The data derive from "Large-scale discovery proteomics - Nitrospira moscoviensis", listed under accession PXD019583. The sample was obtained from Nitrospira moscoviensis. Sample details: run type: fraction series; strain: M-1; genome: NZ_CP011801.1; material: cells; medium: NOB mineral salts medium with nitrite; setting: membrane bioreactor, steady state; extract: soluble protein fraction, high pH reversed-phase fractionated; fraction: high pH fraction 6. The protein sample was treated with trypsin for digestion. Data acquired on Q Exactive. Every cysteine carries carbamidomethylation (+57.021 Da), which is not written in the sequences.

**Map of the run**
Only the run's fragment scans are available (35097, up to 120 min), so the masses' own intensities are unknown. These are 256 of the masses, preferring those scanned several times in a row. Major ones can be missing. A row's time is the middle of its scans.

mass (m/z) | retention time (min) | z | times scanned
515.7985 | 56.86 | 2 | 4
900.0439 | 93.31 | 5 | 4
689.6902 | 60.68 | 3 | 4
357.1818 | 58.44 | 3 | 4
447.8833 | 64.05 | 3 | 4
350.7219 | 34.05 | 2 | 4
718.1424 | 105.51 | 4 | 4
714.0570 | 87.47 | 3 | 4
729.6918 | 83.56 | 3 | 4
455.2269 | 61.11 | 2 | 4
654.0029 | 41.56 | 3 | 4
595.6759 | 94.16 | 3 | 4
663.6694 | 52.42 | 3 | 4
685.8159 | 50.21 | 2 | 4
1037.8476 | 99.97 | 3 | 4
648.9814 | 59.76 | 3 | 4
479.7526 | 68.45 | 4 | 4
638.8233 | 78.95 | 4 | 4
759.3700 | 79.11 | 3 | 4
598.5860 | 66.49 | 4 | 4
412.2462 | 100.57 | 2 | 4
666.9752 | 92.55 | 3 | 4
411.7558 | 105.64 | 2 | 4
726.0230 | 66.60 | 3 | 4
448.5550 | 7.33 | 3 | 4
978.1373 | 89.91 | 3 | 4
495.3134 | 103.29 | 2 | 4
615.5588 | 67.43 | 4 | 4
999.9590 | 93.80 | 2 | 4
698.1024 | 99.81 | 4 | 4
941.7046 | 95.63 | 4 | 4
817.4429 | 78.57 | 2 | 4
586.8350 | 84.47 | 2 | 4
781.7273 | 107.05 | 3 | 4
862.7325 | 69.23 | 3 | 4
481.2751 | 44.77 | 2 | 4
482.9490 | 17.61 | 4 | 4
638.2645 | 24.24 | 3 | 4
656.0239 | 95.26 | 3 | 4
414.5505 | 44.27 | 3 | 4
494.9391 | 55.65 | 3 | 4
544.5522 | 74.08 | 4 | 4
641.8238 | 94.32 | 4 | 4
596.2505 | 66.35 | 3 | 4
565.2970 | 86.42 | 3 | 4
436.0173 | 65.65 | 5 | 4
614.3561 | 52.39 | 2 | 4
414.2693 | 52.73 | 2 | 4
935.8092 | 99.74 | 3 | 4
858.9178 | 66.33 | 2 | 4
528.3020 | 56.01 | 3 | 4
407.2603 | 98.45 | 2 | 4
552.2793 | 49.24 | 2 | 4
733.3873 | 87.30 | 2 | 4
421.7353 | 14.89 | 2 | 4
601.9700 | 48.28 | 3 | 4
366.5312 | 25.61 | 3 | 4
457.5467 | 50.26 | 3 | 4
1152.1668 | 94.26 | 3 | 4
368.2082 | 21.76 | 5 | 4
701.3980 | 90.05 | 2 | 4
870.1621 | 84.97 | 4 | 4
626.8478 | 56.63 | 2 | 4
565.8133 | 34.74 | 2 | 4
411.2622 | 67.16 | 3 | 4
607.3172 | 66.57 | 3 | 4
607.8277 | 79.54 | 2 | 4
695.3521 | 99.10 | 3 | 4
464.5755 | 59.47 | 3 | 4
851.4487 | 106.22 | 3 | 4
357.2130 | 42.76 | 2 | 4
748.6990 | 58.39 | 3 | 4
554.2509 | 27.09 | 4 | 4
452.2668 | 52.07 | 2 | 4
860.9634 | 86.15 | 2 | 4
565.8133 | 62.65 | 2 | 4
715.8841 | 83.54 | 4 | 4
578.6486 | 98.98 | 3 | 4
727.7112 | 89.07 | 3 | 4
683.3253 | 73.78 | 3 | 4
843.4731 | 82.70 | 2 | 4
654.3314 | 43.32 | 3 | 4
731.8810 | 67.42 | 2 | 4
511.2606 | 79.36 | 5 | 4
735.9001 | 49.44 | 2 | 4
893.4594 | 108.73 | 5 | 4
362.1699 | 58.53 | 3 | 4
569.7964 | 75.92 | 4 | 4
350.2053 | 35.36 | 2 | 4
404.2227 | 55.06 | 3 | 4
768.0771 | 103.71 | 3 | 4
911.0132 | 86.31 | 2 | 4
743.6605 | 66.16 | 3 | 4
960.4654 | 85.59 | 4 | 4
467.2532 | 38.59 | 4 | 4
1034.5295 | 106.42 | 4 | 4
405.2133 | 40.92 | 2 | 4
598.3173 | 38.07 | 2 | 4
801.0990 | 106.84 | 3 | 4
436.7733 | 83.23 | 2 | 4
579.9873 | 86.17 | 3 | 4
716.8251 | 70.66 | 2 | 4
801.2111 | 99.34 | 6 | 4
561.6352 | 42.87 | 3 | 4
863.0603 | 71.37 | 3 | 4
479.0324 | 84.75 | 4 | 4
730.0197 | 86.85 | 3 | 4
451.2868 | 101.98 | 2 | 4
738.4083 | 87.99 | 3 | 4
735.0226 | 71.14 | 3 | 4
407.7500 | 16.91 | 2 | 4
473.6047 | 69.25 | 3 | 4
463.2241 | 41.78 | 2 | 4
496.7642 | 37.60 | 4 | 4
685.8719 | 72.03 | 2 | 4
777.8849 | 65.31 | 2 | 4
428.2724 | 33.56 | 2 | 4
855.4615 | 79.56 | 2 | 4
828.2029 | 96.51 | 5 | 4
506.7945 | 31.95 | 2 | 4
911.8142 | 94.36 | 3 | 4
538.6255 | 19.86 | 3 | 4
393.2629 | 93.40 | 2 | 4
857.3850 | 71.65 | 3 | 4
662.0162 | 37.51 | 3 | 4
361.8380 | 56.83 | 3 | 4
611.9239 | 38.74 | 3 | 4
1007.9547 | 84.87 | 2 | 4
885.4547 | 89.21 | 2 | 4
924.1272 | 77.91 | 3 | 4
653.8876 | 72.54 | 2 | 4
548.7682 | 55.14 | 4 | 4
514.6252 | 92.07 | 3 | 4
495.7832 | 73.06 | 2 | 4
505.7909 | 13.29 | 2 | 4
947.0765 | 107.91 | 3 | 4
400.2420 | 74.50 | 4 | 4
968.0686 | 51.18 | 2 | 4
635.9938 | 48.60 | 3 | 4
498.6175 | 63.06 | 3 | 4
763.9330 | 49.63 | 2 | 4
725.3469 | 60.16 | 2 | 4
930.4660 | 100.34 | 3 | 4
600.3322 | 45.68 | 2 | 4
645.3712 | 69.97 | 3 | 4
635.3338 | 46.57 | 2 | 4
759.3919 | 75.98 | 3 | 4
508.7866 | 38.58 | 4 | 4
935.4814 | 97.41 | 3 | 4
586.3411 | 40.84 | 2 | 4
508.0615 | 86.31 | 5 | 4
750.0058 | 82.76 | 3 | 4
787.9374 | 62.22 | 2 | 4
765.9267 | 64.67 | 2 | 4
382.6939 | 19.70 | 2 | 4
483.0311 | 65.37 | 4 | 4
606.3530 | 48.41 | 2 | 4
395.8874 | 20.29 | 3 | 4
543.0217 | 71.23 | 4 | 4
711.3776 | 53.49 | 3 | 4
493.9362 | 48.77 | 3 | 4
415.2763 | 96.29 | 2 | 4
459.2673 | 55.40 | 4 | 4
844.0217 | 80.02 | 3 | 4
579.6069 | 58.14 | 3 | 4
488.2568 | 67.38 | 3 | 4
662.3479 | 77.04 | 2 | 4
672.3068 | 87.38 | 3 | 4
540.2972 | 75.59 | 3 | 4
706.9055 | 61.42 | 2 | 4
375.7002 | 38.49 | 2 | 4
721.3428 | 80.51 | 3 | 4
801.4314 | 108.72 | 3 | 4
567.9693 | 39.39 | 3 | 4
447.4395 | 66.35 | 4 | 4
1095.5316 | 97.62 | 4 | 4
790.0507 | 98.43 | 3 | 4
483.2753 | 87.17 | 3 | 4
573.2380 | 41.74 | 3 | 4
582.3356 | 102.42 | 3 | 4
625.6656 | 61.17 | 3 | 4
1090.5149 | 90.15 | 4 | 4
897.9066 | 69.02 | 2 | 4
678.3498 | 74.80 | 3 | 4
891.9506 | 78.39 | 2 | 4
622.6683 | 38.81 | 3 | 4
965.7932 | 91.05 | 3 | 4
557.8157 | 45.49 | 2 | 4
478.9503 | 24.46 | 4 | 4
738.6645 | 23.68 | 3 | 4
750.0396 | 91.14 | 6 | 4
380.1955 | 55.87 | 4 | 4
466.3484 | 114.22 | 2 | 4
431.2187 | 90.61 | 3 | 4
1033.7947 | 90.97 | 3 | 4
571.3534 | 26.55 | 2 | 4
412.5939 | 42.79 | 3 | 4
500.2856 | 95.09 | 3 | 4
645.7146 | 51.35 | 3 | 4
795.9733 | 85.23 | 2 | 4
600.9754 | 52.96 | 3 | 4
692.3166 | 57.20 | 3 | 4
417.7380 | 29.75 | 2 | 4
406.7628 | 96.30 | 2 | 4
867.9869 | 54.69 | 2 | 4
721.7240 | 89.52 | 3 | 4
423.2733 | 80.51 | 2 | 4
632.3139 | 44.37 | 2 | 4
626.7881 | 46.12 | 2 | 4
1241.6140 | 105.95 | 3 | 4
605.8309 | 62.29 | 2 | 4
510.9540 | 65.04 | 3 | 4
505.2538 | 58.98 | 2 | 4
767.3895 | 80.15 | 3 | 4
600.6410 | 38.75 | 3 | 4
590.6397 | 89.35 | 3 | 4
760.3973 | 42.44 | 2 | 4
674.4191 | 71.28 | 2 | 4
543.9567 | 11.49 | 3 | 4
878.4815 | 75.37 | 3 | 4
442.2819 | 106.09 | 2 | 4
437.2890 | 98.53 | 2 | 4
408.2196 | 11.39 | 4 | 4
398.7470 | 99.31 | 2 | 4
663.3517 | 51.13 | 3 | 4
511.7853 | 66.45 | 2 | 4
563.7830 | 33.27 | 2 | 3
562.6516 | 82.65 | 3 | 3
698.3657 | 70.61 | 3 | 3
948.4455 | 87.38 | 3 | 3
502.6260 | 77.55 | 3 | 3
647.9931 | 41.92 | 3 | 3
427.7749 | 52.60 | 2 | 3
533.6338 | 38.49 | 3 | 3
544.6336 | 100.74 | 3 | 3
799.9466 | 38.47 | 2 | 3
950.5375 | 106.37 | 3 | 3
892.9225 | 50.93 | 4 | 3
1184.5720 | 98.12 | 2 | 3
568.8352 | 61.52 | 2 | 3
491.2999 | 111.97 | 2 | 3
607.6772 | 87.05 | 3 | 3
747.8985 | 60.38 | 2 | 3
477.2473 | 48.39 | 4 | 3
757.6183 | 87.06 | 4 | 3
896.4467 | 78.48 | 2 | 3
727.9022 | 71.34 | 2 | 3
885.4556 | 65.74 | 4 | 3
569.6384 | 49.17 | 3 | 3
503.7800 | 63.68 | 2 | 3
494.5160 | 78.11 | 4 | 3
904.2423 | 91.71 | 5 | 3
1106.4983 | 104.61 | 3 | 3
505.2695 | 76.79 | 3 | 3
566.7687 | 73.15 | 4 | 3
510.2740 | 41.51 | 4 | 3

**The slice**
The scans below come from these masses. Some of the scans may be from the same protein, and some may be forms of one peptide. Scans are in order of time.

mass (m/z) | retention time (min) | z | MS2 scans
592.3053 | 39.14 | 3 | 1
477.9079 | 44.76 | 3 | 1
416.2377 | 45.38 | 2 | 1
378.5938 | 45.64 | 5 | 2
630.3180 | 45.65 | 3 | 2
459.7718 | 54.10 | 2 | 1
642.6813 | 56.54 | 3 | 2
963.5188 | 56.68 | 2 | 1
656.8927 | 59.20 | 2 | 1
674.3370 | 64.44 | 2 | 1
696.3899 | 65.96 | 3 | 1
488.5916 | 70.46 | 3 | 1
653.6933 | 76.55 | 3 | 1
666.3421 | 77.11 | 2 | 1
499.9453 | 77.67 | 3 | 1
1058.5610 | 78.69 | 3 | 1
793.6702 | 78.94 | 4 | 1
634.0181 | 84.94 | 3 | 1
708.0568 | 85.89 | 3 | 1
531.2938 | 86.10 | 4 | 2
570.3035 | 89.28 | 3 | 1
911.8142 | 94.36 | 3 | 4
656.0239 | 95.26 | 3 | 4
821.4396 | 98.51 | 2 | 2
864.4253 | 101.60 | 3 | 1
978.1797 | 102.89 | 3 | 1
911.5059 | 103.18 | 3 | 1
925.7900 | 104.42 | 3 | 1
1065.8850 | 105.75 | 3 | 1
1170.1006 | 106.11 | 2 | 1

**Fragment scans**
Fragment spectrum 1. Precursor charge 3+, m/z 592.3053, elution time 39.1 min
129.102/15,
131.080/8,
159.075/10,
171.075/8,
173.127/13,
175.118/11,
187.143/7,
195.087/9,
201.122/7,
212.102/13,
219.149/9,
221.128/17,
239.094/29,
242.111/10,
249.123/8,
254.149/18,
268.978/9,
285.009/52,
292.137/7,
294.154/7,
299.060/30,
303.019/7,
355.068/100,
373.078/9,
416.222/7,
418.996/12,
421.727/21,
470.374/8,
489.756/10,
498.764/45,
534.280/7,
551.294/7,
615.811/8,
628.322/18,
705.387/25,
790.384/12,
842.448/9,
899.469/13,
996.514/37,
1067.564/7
Explained peaks:
175.118: y1 +R
705.387: y7
842.448: y8 +H
421.727: y8++
899.469: y9 +G
996.514: y10 +P
498.764: y10++
1067.564: y11 +A
534.280: y11++
628.322: y13++ +TS
159.075: b2 +GT
489.756: y10-H2O++
254.149: b3-H2O
131.080: a2
292.137: int(PGH)
Call: GTLTFTSAPGHGTTVTAR
Confidence: 90%

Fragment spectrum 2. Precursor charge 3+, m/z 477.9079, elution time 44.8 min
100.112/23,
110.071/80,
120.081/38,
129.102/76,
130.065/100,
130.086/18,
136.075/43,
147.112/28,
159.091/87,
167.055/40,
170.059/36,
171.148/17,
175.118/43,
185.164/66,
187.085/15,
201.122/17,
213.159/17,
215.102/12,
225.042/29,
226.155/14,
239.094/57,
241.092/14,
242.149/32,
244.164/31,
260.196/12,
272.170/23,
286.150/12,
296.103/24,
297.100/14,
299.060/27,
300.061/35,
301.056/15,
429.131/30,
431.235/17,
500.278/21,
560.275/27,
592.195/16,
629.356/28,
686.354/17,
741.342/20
Explained peaks:
175.118: y1 +R
431.235: y3 +QQ
560.275: y4 +E
500.278: b4
686.354: b5 +W
286.150: y2-NH3
159.091: W immonium
Call: IRTEWWEQQR
Confidence: 90%

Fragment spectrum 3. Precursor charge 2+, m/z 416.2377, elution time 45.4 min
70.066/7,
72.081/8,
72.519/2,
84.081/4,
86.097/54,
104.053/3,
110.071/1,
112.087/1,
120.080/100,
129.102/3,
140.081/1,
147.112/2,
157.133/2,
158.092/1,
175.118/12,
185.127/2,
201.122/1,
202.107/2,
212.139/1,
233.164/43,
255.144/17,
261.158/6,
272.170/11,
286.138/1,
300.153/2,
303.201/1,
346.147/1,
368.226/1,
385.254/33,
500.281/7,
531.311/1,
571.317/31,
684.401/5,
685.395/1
Explained peaks:
175.118: y1 +R
272.170: y2 +P
385.254: y3 +I
500.281: y4 +D
571.317: y5 +A
684.401: y6 +L
261.158: b2 +FL
158.092: y1-NH3
255.144: y2-NH3
368.226: y3-NH3
233.164: a2
157.133: int(LA-CO)
185.127: int(LA)
300.153: int(LAD)
70.066: P immonium
86.097: L/I immonium
112.087: R-NH3 immonium
120.080: F immonium
Call: FLADIPR
Confidence: 99%

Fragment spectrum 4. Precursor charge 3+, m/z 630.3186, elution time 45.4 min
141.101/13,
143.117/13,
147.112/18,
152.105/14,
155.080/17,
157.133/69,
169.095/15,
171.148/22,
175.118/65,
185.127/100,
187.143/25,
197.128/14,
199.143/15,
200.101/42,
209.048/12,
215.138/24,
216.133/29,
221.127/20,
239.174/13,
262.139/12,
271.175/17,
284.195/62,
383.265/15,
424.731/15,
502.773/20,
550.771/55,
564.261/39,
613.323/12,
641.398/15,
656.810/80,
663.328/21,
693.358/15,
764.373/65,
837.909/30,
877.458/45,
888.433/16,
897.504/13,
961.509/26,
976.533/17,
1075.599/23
Explained peaks:
175.118: y1 +R
424.731: y6++
550.771: y8++ +HD
656.810: y10++ +PD
764.373: y12++ +SK
837.909: y13++ +F
888.433: y14++ +T
215.138: b2 +LT
271.175: y2-NH3
197.128: b2-H2O
187.143: a2
Call: LTFSKPDHDRFPCLR
Confidence: 99%

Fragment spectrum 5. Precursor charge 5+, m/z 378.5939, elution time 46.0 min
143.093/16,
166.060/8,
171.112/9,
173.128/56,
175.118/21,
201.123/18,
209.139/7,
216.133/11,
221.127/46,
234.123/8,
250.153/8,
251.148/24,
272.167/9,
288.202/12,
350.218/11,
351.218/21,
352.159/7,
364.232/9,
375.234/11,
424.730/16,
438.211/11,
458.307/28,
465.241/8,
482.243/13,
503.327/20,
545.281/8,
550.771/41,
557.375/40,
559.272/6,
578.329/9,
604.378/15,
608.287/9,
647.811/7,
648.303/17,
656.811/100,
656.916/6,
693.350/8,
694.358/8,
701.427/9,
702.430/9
The same neutral mass as scan 4, at another charge. Shared peaks include that scan's y1, y6++, y8++ and y10++.
Explained peaks:
175.118: y1 +R
288.202: y2 +L
545.281: y4 +PC
424.730: y6++ +RF
482.243: y7++ +D
550.771: y8++ +H
608.287: y9++ +D
656.811: y10++ +P
438.211: y10+++
647.811: y10-H2O++
648.303: y10-NH3++
Call: LTFSKPDHDRFPCLR
Confidence: 99%
Probable second peptide in the scan: IIHVDIDPTSIRK [z=4] - b3 364.232, y4 503.327, b5 578.329, y5 604.378, y6 701.427

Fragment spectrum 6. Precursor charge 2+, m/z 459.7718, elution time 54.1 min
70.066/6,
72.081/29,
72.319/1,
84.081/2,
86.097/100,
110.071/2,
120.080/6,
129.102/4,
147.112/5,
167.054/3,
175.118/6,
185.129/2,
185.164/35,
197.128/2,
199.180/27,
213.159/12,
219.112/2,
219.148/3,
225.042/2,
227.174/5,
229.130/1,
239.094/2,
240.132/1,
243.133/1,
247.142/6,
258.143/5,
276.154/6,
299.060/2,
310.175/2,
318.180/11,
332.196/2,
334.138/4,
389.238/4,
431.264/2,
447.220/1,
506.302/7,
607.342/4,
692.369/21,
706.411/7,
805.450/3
Explained peaks:
175.118: y1 +R
506.302: y4 +FIA
318.180: y5++ +E
692.369: y6 +G
805.450: y7 +L
227.174: b2 +LL
229.130: y2-NH3
199.180: a2
185.129: int(IA)
332.196: int(FIA)
334.138: int(GEF)
447.220: int(LGEF)
86.097: L/I immonium
120.080: F immonium
Call: LLGEFIAR
Confidence: 99%

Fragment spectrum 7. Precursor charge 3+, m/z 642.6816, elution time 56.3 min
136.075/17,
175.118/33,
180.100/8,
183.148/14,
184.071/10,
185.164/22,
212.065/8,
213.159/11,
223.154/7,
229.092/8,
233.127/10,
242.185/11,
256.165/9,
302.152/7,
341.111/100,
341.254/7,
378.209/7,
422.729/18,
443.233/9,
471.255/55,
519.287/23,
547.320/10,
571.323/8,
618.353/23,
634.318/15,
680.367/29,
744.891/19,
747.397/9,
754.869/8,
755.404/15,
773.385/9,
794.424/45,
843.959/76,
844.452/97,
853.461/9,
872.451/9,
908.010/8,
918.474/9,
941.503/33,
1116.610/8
Explained peaks:
175.118: y1 +R
519.287: y5
634.318: y6 +D
747.397: y7 +L
844.452: y8 +P
422.729: y8++
941.503: y9 +P
471.255: y9++
213.159: b2 +LV
872.451: b8
185.164: a2
443.233: int(PTML)
Call: LVSDKPTMLPPLDAATTR
Confidence: 90%

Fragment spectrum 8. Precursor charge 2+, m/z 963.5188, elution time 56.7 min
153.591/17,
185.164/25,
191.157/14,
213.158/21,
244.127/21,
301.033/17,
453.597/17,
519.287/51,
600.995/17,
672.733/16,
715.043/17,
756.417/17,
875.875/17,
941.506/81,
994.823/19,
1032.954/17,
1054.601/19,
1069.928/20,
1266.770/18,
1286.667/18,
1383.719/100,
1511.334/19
The same neutral mass as scan 7, in a different charge state and at about the same time. Recurring here: scan 7's b2, y5 and y9.
Explained peaks:
519.287: y5
941.506: y9
1054.601: y10 +L
1286.667: y12 +TM
1383.719: y13 +P
756.417: y14++ +K
213.158: b2 +LV
185.164: a2
244.127: int(DK)
Call: LVSDKPTMLPPLDAATTR
Confidence: 90%

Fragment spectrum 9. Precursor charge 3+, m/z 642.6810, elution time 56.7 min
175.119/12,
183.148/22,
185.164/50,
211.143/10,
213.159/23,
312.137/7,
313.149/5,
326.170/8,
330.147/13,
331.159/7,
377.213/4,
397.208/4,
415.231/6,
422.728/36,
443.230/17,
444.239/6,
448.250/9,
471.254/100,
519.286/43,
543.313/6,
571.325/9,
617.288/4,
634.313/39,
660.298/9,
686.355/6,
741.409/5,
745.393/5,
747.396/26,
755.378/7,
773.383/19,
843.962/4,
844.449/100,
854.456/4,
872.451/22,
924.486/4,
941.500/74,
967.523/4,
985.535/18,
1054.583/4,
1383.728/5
Same precursor as scan 7 and at about the same time. Shared peaks include that scan's y1, y5, y6, y7, y8, y8++, y9 and y9++.
Explained peaks:
175.119: y1 +R
377.213: y3 +TT
448.250: y4 +A
519.286: y5 +A
634.313: y6 +D
747.396: y7 +L
844.449: y8 +P
422.728: y8++
941.500: y9 +P
471.254: y9++
1054.583: y10 +L
1383.728: y13 +PTM
213.159: b2 +LV
543.313: b5 +SDK
741.409: b7 +PT
872.451: b8 +M
985.535: b9 +L
617.288: y6-NH3
397.208: b4-H2O
967.523: b9-H2O
185.164: a2
183.148: int(LP-CO)
211.143: int(LP)
312.137: int(PTM-H2O)
313.149: int(SDK-H2O)
326.170: int(PLD)
330.147: int(PTM)
331.159: int(SDK)
443.230: int(PTML)
Call: LVSDKPTMLPPLDAATTR
Confidence: 99%

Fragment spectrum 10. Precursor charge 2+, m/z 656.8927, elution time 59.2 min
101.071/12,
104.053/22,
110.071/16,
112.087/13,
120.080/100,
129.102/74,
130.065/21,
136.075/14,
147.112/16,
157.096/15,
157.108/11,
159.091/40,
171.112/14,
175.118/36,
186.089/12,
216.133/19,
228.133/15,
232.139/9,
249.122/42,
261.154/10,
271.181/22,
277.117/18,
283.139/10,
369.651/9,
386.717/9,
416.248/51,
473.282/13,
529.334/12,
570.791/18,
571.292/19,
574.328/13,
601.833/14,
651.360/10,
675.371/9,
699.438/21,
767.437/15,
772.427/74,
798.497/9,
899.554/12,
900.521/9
Explained peaks:
147.112: y1 +K
416.248: y4 +PTA
529.334: y5 +L
699.438: y7 +GI
798.497: y8 +V
899.554: y9 +T
157.096: b2 +VG
283.139: b4-H2O
129.102: a2
Call: VGGSLTVGILPTAK
Confidence: 99%

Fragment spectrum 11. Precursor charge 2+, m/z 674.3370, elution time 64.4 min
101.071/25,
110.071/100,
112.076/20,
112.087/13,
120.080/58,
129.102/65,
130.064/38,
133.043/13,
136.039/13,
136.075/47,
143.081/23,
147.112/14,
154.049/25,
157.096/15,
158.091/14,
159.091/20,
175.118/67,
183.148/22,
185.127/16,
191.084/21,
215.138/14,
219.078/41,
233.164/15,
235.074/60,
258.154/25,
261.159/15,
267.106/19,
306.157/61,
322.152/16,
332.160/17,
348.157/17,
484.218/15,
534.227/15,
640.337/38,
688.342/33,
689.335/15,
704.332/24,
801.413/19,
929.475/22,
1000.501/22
Explained peaks:
175.118: y1 +R
306.157: y2 +M
688.342: y6
929.475: y8 +QL
235.074: b2 +SM(ox)
348.157: b3 +I
158.091: y1-NH3
332.160: int(M(ox)IA)
101.071: Q immonium
112.087: R-NH3 immonium
Call: SM(ox)IAQLGLPDMR
Confidence: 98%

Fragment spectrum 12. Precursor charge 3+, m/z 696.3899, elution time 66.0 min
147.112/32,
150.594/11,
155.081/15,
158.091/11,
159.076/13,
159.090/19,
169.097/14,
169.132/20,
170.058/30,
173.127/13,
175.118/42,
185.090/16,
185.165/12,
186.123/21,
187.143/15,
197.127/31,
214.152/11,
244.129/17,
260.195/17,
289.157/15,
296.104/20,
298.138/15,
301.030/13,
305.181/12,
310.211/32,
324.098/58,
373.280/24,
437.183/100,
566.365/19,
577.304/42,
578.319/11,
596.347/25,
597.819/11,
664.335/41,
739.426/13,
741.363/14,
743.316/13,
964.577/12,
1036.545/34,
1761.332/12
Explained peaks:
147.112: y1 +K
739.426: y6
1036.545: y9 +PAE
597.819: y11++ +AS
566.365: b6
964.577: b10
169.097: b4-NH3++
Call: AGKPVILVDASPAEAAFFRK
Confidence: 90%

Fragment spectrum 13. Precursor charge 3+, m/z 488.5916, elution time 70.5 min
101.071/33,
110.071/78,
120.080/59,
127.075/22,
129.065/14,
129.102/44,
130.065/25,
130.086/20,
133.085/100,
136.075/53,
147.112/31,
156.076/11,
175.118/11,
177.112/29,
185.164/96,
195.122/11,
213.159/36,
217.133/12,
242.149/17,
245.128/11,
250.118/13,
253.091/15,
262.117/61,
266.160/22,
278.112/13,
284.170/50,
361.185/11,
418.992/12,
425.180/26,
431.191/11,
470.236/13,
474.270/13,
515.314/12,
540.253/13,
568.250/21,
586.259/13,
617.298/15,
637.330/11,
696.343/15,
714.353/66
Explained peaks:
147.112: y1 +K
284.170: y2 +H
470.236: y4 +AD
617.298: y5 +F
714.353: y6 +P
213.159: b2 +IV
474.270: b4 +FN
637.330: b5 +Y
129.102: y1-H2O
130.086: y1-NH3
266.160: y2-H2O
696.343: y6-H2O
185.164: a2
217.133: int(PF-CO)
245.128: int(PF)
250.118: int(NY-CO)
253.091: int(DH)
262.117: int(FN)
278.112: int(NY)
361.185: int(VFN)
425.180: int(FNY)
431.191: int(PFAD)
568.250: int(PFADH)
110.071: H immonium
120.080: F immonium
136.075: Y immonium
Call: IVFNYIPFADHK
Confidence: 99%

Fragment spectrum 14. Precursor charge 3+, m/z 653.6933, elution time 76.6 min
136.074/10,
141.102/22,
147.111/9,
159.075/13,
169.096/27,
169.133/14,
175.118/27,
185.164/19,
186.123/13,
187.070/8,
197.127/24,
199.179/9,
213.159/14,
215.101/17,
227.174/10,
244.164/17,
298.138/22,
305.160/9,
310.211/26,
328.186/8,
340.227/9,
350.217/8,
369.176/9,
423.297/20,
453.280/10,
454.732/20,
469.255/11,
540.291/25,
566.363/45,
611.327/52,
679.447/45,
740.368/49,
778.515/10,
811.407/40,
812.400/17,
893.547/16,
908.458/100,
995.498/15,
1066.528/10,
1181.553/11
Relative to scan 12, the neutral mass is about 128.09 Da lighter. The peaks in common include scan 12's b6. Shifted by that mass: scan 12's y6 to 611.327 (y5 here), y9 to 908.458 (y8 here).
Explained peaks:
175.118: y1 +R
469.255: y3 +FF
540.291: y4 +A
611.327: y5 +A
740.368: y6 +E
811.407: y7 +A
908.458: y8 +P
454.732: y8++
995.498: y9 +S
1066.528: y10 +A
1181.553: y11 +D
453.280: b5
566.363: b6 +I
679.447: b7 +L
340.227: b7++
778.515: b8 +V
893.547: b9 +D
305.160: y2-NH3
169.096: b4-NH3++
159.075: int(AS)
169.133: int(PV-CO)
185.164: int(VI-CO)
186.123: int(GK)
187.070: int(DA)
197.127: int(PV)
199.179: int(IL-CO)
213.159: int(VI)
215.101: int(VD)
227.174: int(IL)
298.138: int(PAE)
310.211: int(PVI)
328.186: int(LVD)
369.176: int(PAEA)
423.297: int(PVIL)
Call: AGKPVILVDASPAEAAFFR
Confidence: 99%

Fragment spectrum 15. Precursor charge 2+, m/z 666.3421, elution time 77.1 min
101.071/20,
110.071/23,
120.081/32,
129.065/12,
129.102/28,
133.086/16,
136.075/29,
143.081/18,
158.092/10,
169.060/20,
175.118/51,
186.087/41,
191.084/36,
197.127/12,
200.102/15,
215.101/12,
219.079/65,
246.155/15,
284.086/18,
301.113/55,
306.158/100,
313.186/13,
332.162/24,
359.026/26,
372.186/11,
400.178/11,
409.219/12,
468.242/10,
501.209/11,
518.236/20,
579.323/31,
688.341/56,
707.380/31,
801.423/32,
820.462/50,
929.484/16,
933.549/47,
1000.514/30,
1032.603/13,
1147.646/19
Against scan 11, the neutral mass is about 15.99 Da lighter. Shared peaks include that scan's y1, y2, y6 and y8. Moved by the same mass: scan 11's b2 to 219.079, b3 to 332.162.
Explained peaks:
175.118: y1 +R
306.158: y2 +M
518.236: y4 +PD
688.341: y6 +GL
801.423: y7 +L
929.484: y8 +Q
1000.514: y9 +A
219.079: b2 +SM
332.162: b3 +I
158.092: y1-NH3
501.209: y4-NH3
191.084: a2
200.102: int(AQ)
313.186: int(IAQ)
101.071: Q immonium
Call: SMIAQLGLPDMR
Confidence: 99%
Probable second peptide in the scan: GQDVLLQGLSFR [z=2] - b2 186.087, b3 301.113, b4 400.178, y3 409.219, y5 579.323, y6 707.380, y7 820.462, y8 933.549, y10 1147.646

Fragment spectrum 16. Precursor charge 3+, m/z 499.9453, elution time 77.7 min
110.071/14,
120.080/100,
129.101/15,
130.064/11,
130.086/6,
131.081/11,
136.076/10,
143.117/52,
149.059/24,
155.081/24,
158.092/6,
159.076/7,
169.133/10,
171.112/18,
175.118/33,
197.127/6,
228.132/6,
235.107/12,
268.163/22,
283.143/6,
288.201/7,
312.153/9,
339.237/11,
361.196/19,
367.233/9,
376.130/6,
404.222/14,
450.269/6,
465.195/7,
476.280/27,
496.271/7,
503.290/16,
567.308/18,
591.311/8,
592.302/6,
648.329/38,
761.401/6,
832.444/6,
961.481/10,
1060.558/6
Explained peaks:
175.118: y1 +R
288.201: y2 +L
476.280: y4 +ST
591.311: y5 +D
648.329: y6 +G
761.401: y7 +L
832.444: y8 +A
961.481: y9 +E
1060.558: y10 +V
171.112: b2 +AV
268.163: b3 +P
158.092: y1-NH3
143.117: a2
367.233: int(VPGL)
496.271: int(PGLVE)
567.308: int(PGLVEA)
Call: AVPGLVEALGDSTLR
Confidence: 99%

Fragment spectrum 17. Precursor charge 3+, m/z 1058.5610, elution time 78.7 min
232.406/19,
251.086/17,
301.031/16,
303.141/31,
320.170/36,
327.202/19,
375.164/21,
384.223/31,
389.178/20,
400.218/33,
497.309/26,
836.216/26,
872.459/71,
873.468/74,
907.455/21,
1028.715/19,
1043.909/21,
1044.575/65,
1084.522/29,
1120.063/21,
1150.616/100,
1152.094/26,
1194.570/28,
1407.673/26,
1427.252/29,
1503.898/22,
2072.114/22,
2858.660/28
Explained peaks:
1044.575: y18++
1150.616: y20++ +PD
320.170: b2 +YR
872.459: b7
1084.522: b9 +PD
303.141: b2-NH3
873.468: b7 M+1
Call: YRPIVQDPDSERPSITLYQQIVLPTSR as its M+2 isotope
Confidence: 60%

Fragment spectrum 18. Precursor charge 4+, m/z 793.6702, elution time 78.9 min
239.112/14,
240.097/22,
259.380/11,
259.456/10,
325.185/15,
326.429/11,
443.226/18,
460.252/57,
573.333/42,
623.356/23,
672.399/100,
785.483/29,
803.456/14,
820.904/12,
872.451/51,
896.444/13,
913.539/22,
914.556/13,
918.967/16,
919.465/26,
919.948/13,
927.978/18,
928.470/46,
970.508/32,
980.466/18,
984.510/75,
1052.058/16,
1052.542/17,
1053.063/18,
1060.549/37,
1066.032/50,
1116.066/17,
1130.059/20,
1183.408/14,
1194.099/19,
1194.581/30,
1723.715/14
Explained peaks:
460.252: y4
573.333: y5 +L
672.399: y6 +V
785.483: y7 +I
913.539: y8 +Q
872.451: b7
820.904: b14++
927.978: b16++ +IT
984.510: b17++ +L
1066.032: b18++ +Y
1130.059: b19++ +Q
1194.099: b20++ +Q
443.226: y4-NH3
918.967: b16-H2O++
919.465: b16-NH3++
Call: YRPIVQDPDSERPSITLYQQIVLPTSR
Confidence: 90%

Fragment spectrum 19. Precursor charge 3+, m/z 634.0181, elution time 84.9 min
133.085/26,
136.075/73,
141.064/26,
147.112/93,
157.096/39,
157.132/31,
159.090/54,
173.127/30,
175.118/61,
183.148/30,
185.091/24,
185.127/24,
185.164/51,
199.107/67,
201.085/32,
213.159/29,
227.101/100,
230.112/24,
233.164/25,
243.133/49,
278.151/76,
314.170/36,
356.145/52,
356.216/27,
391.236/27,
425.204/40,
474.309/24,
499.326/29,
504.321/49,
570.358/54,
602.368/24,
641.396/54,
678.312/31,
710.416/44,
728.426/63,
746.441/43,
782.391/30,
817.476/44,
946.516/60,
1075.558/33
Explained peaks:
147.112: y1 +K
278.151: y2 +M
391.236: y3 +I
504.321: y4 +L
746.441: y6 +IE
817.476: y7 +A
946.516: y8 +E
1075.558: y9 +E
499.326: b5
570.358: b6 +A
641.396: b7 +A
728.426: b8 +S
710.416: b8-H2O
230.112: int(SAA)
314.170: int(EAI)
356.145: int(PEE)
356.216: int(IEL)
Call: KLVSAAASPEEAIELIMK
Confidence: 99%

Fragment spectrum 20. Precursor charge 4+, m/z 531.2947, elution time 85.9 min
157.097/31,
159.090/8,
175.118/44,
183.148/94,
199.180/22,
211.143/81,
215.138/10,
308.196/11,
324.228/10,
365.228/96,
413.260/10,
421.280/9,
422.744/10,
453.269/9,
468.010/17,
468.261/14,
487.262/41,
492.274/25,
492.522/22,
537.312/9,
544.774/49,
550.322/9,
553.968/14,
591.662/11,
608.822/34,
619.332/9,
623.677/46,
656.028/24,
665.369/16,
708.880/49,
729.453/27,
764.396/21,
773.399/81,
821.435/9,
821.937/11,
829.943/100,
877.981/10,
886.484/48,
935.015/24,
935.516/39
Explained peaks:
175.118: y1 +R
729.453: y5
365.228: y5++
422.744: y6++ +D
487.262: y7++ +E
544.774: y8++ +D
608.822: y9++ +K
665.369: y10++ +L
708.880: y11++ +S
773.399: y12++ +E
829.943: y13++ +I
886.484: y14++ +L
935.015: y15++ +P
623.677: y15+++
468.010: y15++++
656.028: y16+++ +P
492.274: y16++++
157.097: b2 +GV
413.260: y3-NH3
764.396: y12-H2O++
821.435: y13-NH3++
877.981: y14-NH3++
183.148: int(PL-CO)
211.143: int(PL)
308.196: int(PPL)
324.228: int(PLI)
421.280: int(PPLI)
453.269: int(PLIE)
550.322: int(PPLIE)
159.090: W immonium
468.261: y15++++ M+1
492.522: y16++++ M+1
821.937: y13-NH3++ M+1
935.516: y15++ M+1
Call: GVPPLIESLKDEDWLVRR
Confidence: 99%

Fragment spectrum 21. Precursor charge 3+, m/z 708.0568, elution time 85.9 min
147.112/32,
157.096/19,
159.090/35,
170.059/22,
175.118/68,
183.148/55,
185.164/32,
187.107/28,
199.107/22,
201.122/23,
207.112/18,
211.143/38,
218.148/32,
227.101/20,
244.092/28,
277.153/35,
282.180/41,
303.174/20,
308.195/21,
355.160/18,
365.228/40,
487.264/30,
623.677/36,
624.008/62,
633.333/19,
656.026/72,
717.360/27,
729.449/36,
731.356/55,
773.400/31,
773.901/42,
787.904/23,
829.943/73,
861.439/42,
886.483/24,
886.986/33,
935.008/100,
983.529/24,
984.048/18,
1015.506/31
The same neutral mass as scan 20, at another charge and at about the same time. The peaks in common include that scan's y5++, y7++, y12++, y13++, y14++, y15++, y15+++ and y16+++.
Explained peaks:
175.118: y1 +R
729.449: y5
365.228: y5++
487.264: y7++ +ED
773.400: y12++
829.943: y13++ +I
886.483: y14++ +L
935.008: y15++ +P
623.677: y15+++
983.529: y16++ +P
656.026: y16+++
157.096: b2 +GV
308.195: int(PPL)
159.090: W immonium
624.008: y15+++ M+1
773.901: y12++ M+1
886.986: y14++ M+1
Call: GVPPLIESLKDEDWLVRR
Confidence: 90%

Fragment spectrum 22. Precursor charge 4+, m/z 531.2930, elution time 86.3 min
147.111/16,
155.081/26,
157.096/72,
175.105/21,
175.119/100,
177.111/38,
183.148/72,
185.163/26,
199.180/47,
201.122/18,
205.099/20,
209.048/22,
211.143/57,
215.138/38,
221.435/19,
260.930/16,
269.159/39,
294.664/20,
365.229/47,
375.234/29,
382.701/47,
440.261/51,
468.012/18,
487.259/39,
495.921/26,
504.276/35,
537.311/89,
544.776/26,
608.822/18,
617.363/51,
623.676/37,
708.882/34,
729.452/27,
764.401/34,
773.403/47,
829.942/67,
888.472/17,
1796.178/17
Same neutral mass as scan 21, at another charge and at about the same time. The peaks in common include that scan's b2, y1, y5, y5++, y7++, y12++, y13++ and y15+++.
Explained peaks:
175.119: y1 +R
729.452: y5
365.229: y5++
487.259: y7++ +ED
544.776: y8++ +D
608.822: y9++ +K
708.882: y11++ +SL
773.403: y12++ +E
829.942: y13++ +I
623.676: y15+++ +PL
468.012: y15++++
157.096: b2 +GV
764.401: y12-H2O++
Call: GVPPLIESLKDEDWLVRR
Confidence: 99%

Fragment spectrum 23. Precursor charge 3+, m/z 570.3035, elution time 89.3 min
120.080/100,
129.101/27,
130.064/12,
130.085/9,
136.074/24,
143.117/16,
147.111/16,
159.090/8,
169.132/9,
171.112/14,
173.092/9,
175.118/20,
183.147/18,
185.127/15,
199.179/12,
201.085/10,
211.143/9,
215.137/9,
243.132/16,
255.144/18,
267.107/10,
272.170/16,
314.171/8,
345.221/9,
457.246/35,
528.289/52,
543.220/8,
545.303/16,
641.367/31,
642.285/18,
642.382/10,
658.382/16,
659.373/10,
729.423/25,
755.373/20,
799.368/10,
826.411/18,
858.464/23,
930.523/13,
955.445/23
Explained peaks:
175.118: y1 +R
272.170: y2 +P
457.246: y4 +GQ
528.289: y5 +A
641.367: y6 +L
267.107: b2 +HE
543.220: b4 +FE
642.285: b5 +V
755.373: b6 +I
826.411: b7 +A
955.445: b8 +E
255.144: y2-NH3
173.092: int(AE-CO)
185.127: int(IA)
201.085: int(AE)
215.137: int(EL-CO)
243.132: int(EL)
314.171: int(IAE)
120.080: F immonium
Call: HEFEVIAELLAGQPR
Confidence: 99%

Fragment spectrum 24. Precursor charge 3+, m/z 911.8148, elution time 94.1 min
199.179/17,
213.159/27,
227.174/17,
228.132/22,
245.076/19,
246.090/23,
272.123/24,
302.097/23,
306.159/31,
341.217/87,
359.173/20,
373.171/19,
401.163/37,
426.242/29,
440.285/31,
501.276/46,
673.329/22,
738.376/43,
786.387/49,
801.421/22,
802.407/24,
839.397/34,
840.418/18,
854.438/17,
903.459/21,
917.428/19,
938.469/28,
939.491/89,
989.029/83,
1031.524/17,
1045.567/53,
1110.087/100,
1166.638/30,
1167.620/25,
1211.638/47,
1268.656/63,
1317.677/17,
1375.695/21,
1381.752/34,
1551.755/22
Explained peaks: none
Call: unassigned

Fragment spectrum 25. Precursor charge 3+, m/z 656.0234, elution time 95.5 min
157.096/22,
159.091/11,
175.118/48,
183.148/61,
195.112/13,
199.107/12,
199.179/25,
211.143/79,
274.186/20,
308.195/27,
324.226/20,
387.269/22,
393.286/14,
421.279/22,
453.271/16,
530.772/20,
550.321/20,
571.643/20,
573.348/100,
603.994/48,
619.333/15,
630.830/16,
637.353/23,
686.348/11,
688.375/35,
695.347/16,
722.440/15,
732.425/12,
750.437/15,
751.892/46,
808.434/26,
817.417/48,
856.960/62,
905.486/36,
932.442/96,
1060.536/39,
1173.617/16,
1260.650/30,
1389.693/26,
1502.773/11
Relative to scan 22, the neutral mass is about 156.09 Da lighter. Recurring here: that scan's b2 and y1. Shifted by that mass, divided by the ion's charge: scan 22's y5 to 573.348 (y4 here), y9++ to 530.772 (y8++ here), y11++ to 630.830 (y10++ here), y12++ to 695.347 (y11++ here), y13++ to 751.892 (y12++ here).
Explained peaks:
175.118: y1 +R
274.186: y2 +V
387.269: y3 +L
573.348: y4 +W
688.375: y5 +D
817.417: y6 +E
932.442: y7 +D
1060.536: y8 +K
530.772: y8++
1173.617: y9 +L
1260.650: y10 +S
630.830: y10++
1389.693: y11 +E
695.347: y11++
1502.773: y12 +I
751.892: y12++
808.434: y13++ +L
856.960: y14++ +P
571.643: y14+++
905.486: y15++ +P
603.994: y15+++
157.096: b2 +GV
686.348: y11-H2O++
183.148: int(PL-CO)
195.112: int(PP)
211.143: int(PL)
308.195: int(PPL)
324.226: int(PLI)
421.279: int(PPLI)
453.271: int(PLIE)
550.321: int(PPLIE)
637.353: int(PPLIES)
159.091: W immonium
Call: GVPPLIESLKDEDWLVR
Confidence: 99%

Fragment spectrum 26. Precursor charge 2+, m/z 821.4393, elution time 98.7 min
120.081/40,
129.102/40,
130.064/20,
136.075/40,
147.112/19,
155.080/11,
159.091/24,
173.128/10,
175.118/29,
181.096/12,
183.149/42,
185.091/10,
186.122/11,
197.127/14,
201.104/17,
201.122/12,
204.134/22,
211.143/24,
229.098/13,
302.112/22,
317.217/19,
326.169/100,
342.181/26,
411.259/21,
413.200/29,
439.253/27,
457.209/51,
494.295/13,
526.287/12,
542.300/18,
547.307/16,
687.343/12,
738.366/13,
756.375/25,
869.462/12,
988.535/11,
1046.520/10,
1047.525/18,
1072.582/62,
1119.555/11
Explained peaks:
147.112: y1 +K
204.134: y2 +G
317.217: y3 +I
547.307: y5 +TE
1072.582: y10
229.098: b2 +MP
342.181: b3 +L
457.209: b4 +D
129.102: y1-H2O
186.122: y2-H2O
201.104: a2
326.169: int(PLD)
411.259: int(LPSL)
413.200: int(DLPS)
439.253: int(PLDL)
526.287: int(PSLDL)
Call: MPLDLPSLDLTEIGK
Confidence: 99%

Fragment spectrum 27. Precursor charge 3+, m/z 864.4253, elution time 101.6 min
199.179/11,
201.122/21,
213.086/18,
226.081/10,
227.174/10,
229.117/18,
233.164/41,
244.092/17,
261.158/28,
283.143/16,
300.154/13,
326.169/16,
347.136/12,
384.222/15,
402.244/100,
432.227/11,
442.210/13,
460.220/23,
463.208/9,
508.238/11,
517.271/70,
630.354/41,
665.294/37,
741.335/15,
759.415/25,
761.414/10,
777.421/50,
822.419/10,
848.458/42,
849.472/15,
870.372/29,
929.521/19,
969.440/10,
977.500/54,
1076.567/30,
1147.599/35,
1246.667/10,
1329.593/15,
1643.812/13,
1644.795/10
Explained peaks:
402.244: y4
517.271: y5 +N(deam)
630.354: y6 +L
777.421: y7 +F
848.458: y8 +A
977.500: y9 +E
1076.567: y10 +V
1147.599: y11 +A
1246.667: y12 +V
460.220: b5
442.210: b5-H2O
432.227: a5
201.122: int(EV-CO)
226.081: int(NE-H2O)
229.117: int(EV)
233.164: int(FL-CO)
244.092: int(NE)
261.158: int(FL)
300.154: int(EVA)
347.136: int(GGTM)
Call: IGGTMPAAM(ox)NAANEVAVEAFLN(deam)GGIR
Confidence: 90%

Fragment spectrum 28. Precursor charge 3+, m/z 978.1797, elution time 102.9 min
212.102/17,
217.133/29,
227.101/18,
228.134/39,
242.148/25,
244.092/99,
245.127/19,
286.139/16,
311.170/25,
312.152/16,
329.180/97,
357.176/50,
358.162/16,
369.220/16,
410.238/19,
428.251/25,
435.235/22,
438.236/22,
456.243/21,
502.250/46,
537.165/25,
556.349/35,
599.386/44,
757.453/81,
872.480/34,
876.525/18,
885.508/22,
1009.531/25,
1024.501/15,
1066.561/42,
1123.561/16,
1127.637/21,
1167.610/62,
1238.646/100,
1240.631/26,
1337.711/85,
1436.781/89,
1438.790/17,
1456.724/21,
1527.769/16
Explained peaks:
599.386: y5
757.453: y7 +GT
872.480: y8 +D
1009.531: y9 +H
1066.561: y10 +G
1167.610: y11 +T
1238.646: y12 +A
1337.711: y13 +V
1436.781: y14 +V
244.092: b3 +GEG
357.176: b4 +L
456.243: b5 +V
438.236: b5-H2O
329.180: a4
428.251: a5
228.134: int(VQ)
358.162: int(LED)
Call: GEGLVQTLEDLNNIVVATGHDGTPITIR
Confidence: 90%

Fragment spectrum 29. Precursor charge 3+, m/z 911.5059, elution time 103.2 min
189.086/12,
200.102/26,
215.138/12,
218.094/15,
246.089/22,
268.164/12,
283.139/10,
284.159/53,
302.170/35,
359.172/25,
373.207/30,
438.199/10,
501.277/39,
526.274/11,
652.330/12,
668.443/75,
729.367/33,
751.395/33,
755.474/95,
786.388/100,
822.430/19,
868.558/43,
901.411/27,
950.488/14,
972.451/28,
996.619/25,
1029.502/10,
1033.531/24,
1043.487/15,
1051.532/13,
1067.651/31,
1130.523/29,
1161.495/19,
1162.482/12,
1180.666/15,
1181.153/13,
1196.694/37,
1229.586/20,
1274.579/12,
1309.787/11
Explained peaks:
668.443: y6
755.474: y7 +S
868.558: y8 +L
996.619: y9 +Q
1067.651: y10 +A
1196.694: y11 +E
1309.787: y12 +I
1180.666: y22++
189.086: b2 +TS
302.170: b3 +L
373.207: b4 +A
284.159: b3-H2O
200.102: int(AQ)
215.138: int(TL)
268.164: int(PGL)
438.199: int(PPDQ)
652.330: int(PPDQTL)
Call: TSLAPPDQTLVAQTIEAQLSPGLILR
Confidence: 90%

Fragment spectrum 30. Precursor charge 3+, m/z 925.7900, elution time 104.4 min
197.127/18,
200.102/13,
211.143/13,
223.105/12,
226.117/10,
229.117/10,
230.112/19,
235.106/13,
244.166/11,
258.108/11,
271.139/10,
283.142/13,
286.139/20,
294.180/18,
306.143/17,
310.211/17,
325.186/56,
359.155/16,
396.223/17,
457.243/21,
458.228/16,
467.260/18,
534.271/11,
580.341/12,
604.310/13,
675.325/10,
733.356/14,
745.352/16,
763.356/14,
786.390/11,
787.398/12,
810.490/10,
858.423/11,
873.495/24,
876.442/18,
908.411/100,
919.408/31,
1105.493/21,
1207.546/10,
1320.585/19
Explained peaks:
294.180: y2 +FK
457.243: y3 +Y
604.310: y4 +F
733.356: y5 +E
919.408: y7 +GE
1105.493: y8 +W
1320.585: y10 +NT
230.112: b3 +TAG
359.155: b4 +E
458.228: b5 +V
763.356: b8 +YAA
876.442: b9 +L
745.352: b8-H2O
258.108: int(AGE)
271.139: int(QAA)
286.139: int(GEV)
306.143: int(YAA)
310.211: int(LPV)
325.186: int(PVQ)
396.223: int(PVQA)
467.260: int(PVQAA)
580.341: int(PVQAAI)
Call: TAGEVYAALPVQAAINTWGEEFYFK
Confidence: 99%

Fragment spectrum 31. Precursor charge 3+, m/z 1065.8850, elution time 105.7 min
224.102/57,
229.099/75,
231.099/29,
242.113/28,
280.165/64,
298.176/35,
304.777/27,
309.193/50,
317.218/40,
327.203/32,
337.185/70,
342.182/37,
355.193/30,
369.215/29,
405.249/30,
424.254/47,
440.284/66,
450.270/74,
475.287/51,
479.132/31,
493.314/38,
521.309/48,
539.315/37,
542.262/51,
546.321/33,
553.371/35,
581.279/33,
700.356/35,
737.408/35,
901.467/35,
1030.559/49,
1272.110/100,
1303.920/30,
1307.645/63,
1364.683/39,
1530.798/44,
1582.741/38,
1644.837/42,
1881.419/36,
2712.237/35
Explained peaks:
317.218: y3 +LGK
475.287: y5 +SA
546.321: y6 +A
1030.559: y10
1644.837: y15
1272.110: y23++
1307.645: y24++ +A
355.193: b4
337.185: b4-H2O
450.270: b5-H2O
327.203: a4
224.102: int(GPS-H2O)
242.113: int(GPS)
280.165: int(PSI-H2O)
298.176: int(PSI)
342.182: int(PML)
542.262: int(PMLEA)
Call: IGPSILAPMLEALEDDEWAIREQAASALGK as its M+1 isotope
Confidence: 90%

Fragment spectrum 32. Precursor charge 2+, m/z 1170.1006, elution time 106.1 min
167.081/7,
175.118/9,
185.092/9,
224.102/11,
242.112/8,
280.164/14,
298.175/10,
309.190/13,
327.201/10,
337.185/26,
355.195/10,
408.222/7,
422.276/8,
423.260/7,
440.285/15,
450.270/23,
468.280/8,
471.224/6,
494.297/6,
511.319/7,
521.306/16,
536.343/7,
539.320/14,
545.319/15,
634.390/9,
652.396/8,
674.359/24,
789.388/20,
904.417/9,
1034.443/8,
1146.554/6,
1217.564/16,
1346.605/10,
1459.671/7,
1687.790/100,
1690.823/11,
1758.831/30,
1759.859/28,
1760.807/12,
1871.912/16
Explained peaks:
175.118: y1 +R
545.319: y4 +WAI
674.359: y5 +E
789.388: y6 +D
904.417: y7 +D
1146.554: y9 +LE
1217.564: y10 +A
1346.605: y11 +E
1687.790: y14 +PML
1758.831: y15 +A
1871.912: y16 +L
355.195: b4
468.280: b5 +I
652.396: b7 +LA
337.185: b4-H2O
450.270: b5-H2O
634.390: b7-H2O
327.201: a4
440.285: a5
167.081: int(PS-H2O)
185.092: int(PS)
224.102: int(GPS-H2O)
242.112: int(GPS)
280.164: int(PSI-H2O)
298.175: int(PSI)
471.224: int(PMLE)
Call: IGPSILAPMLEALEDDEWAIR
Confidence: 99%

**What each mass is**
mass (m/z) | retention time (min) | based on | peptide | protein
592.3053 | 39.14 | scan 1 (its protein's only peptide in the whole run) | GTLTFTSAPGHGTTVTAR | Oxygen sensor histidine kinase NreB (A0A0K2GES5) (rests on one peptide)
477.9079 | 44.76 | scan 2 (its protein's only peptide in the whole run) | IRTEWWEQQR | Uncharacterized protein (A0A0K2G7B7) (rests on one peptide)
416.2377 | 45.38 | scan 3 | FLADIPR | Putative Phosphotransferase (A0A0K2GHM3)
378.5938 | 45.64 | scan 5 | LTFSKPDHDRFPCLR | dxr
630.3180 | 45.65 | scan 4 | LTFSKPDHDRFPCLR | dxr
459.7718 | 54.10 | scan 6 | LLGEFIAR | Cytochrome (A0A0K2GJR4)
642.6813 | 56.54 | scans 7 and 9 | LVSDKPTMLPPLDAATTR | shc
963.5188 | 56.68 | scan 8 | LVSDKPTMLPPLDAATTR | shc
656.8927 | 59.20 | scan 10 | VGGSLTVGILPTAK | Cytochrome (A0A0K2GJR4)
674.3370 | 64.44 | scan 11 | SM(ox)IAQLGLPDMR | dxr
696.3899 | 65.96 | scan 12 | AGKPVILVDASPAEAAFFRK | Cytochrome (A0A0K2GJR4)
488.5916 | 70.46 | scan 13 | IVFNYIPFADHK | shc
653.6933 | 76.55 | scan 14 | AGKPVILVDASPAEAAFFR | Cytochrome (A0A0K2GJR4)
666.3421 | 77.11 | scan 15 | SMIAQLGLPDMR | dxr
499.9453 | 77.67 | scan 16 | AVPGLVEALGDSTLR | HEAT repeat domain-containing protein (A0A0K2GIV2)
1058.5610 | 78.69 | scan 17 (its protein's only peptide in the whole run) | YRPIVQDPDSERPSITLYQQIVLPTSR as its M+2 isotope (uncertain) | Transporter (A0A0K2GAR2), if the peptide is right (rests on one peptide)
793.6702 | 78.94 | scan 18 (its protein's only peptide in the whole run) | YRPIVQDPDSERPSITLYQQIVLPTSR | Transporter (A0A0K2GAR2) (rests on one peptide)
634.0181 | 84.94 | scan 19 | KLVSAAASPEEAIELIMK | Cytochrome (A0A0K2GJR4)
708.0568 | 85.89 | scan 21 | GVPPLIESLKDEDWLVRR | HEAT repeat domain-containing protein (A0A0K2GIV2)
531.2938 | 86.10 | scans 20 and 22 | GVPPLIESLKDEDWLVRR | HEAT repeat domain-containing protein (A0A0K2GIV2)
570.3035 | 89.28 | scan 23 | HEFEVIAELLAGQPR | Putative Phosphotransferase (A0A0K2GHM3)
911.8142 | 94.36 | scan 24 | unassigned | -
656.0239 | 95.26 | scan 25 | GVPPLIESLKDEDWLVR | HEAT repeat domain-containing protein (A0A0K2GIV2)
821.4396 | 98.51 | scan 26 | MPLDLPSLDLTEIGK | dxr
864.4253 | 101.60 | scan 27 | IGGTMPAAM(ox)NAANEVAVEAFLN(deam)GGIR | dxr
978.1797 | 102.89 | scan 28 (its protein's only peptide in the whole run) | GEGLVQTLEDLNNIVVATGHDGTPITIR | czcA (rests on one peptide)
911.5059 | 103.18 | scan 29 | TSLAPPDQTLVAQTIEAQLSPGLILR | Putative Phosphotransferase (A0A0K2GHM3)
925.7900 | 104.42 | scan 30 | TAGEVYAALPVQAAINTWGEEFYFK | Cyclophilin TM1367-like domain-containing protein (A0A0K2GAA9)
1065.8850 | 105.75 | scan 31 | IGPSILAPMLEALEDDEWAIREQAASALGK as its M+1 isotope | HEAT repeat domain-containing protein (A0A0K2GIV2)
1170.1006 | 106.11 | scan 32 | IGPSILAPMLEALEDDEWAIR | HEAT repeat domain-containing protein (A0A0K2GIV2)

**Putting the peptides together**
- Scans 3, 23 and 29: 3 peptides of Putative Phosphotransferase (NITMOv2_3741, A0A0K2GHM3). These scans cover residues 11-36, 210-224 and 331-337 of its 367 residues.
- Scans 4, 5, 11, 15, 26 and 27: 4 peptides of 1-deoxy-D-xylulose 5-phosphate reductoisomerase (dxr, A0A0K2GA35). These scans cover residues 254-265, 278-307 and 315-340 of its 386 residues.
- Scans 6, 10, 12, 14 and 19: 5 peptides of Cytochrome (NITMOv2_4827, A0A0K2GJR4). These scans cover residues 23-30, 55-68, 118-137 and 141-158 of its 180 residues.
- Scans 7, 8, 9 and 13: 2 peptides of Squalene--hopene cyclase (shc, A0A0K2G895). These scans cover residues 37-54 and 500-511 of its 725 residues.
- Scans 16, 20, 21, 22, 25, 31 and 32: 5 peptides of HEAT repeat domain-containing protein (NITMOv2_4496, A0A0K2GIV2). These scans cover residues 65-94, 131-145 and 191-208 of its 254 residues.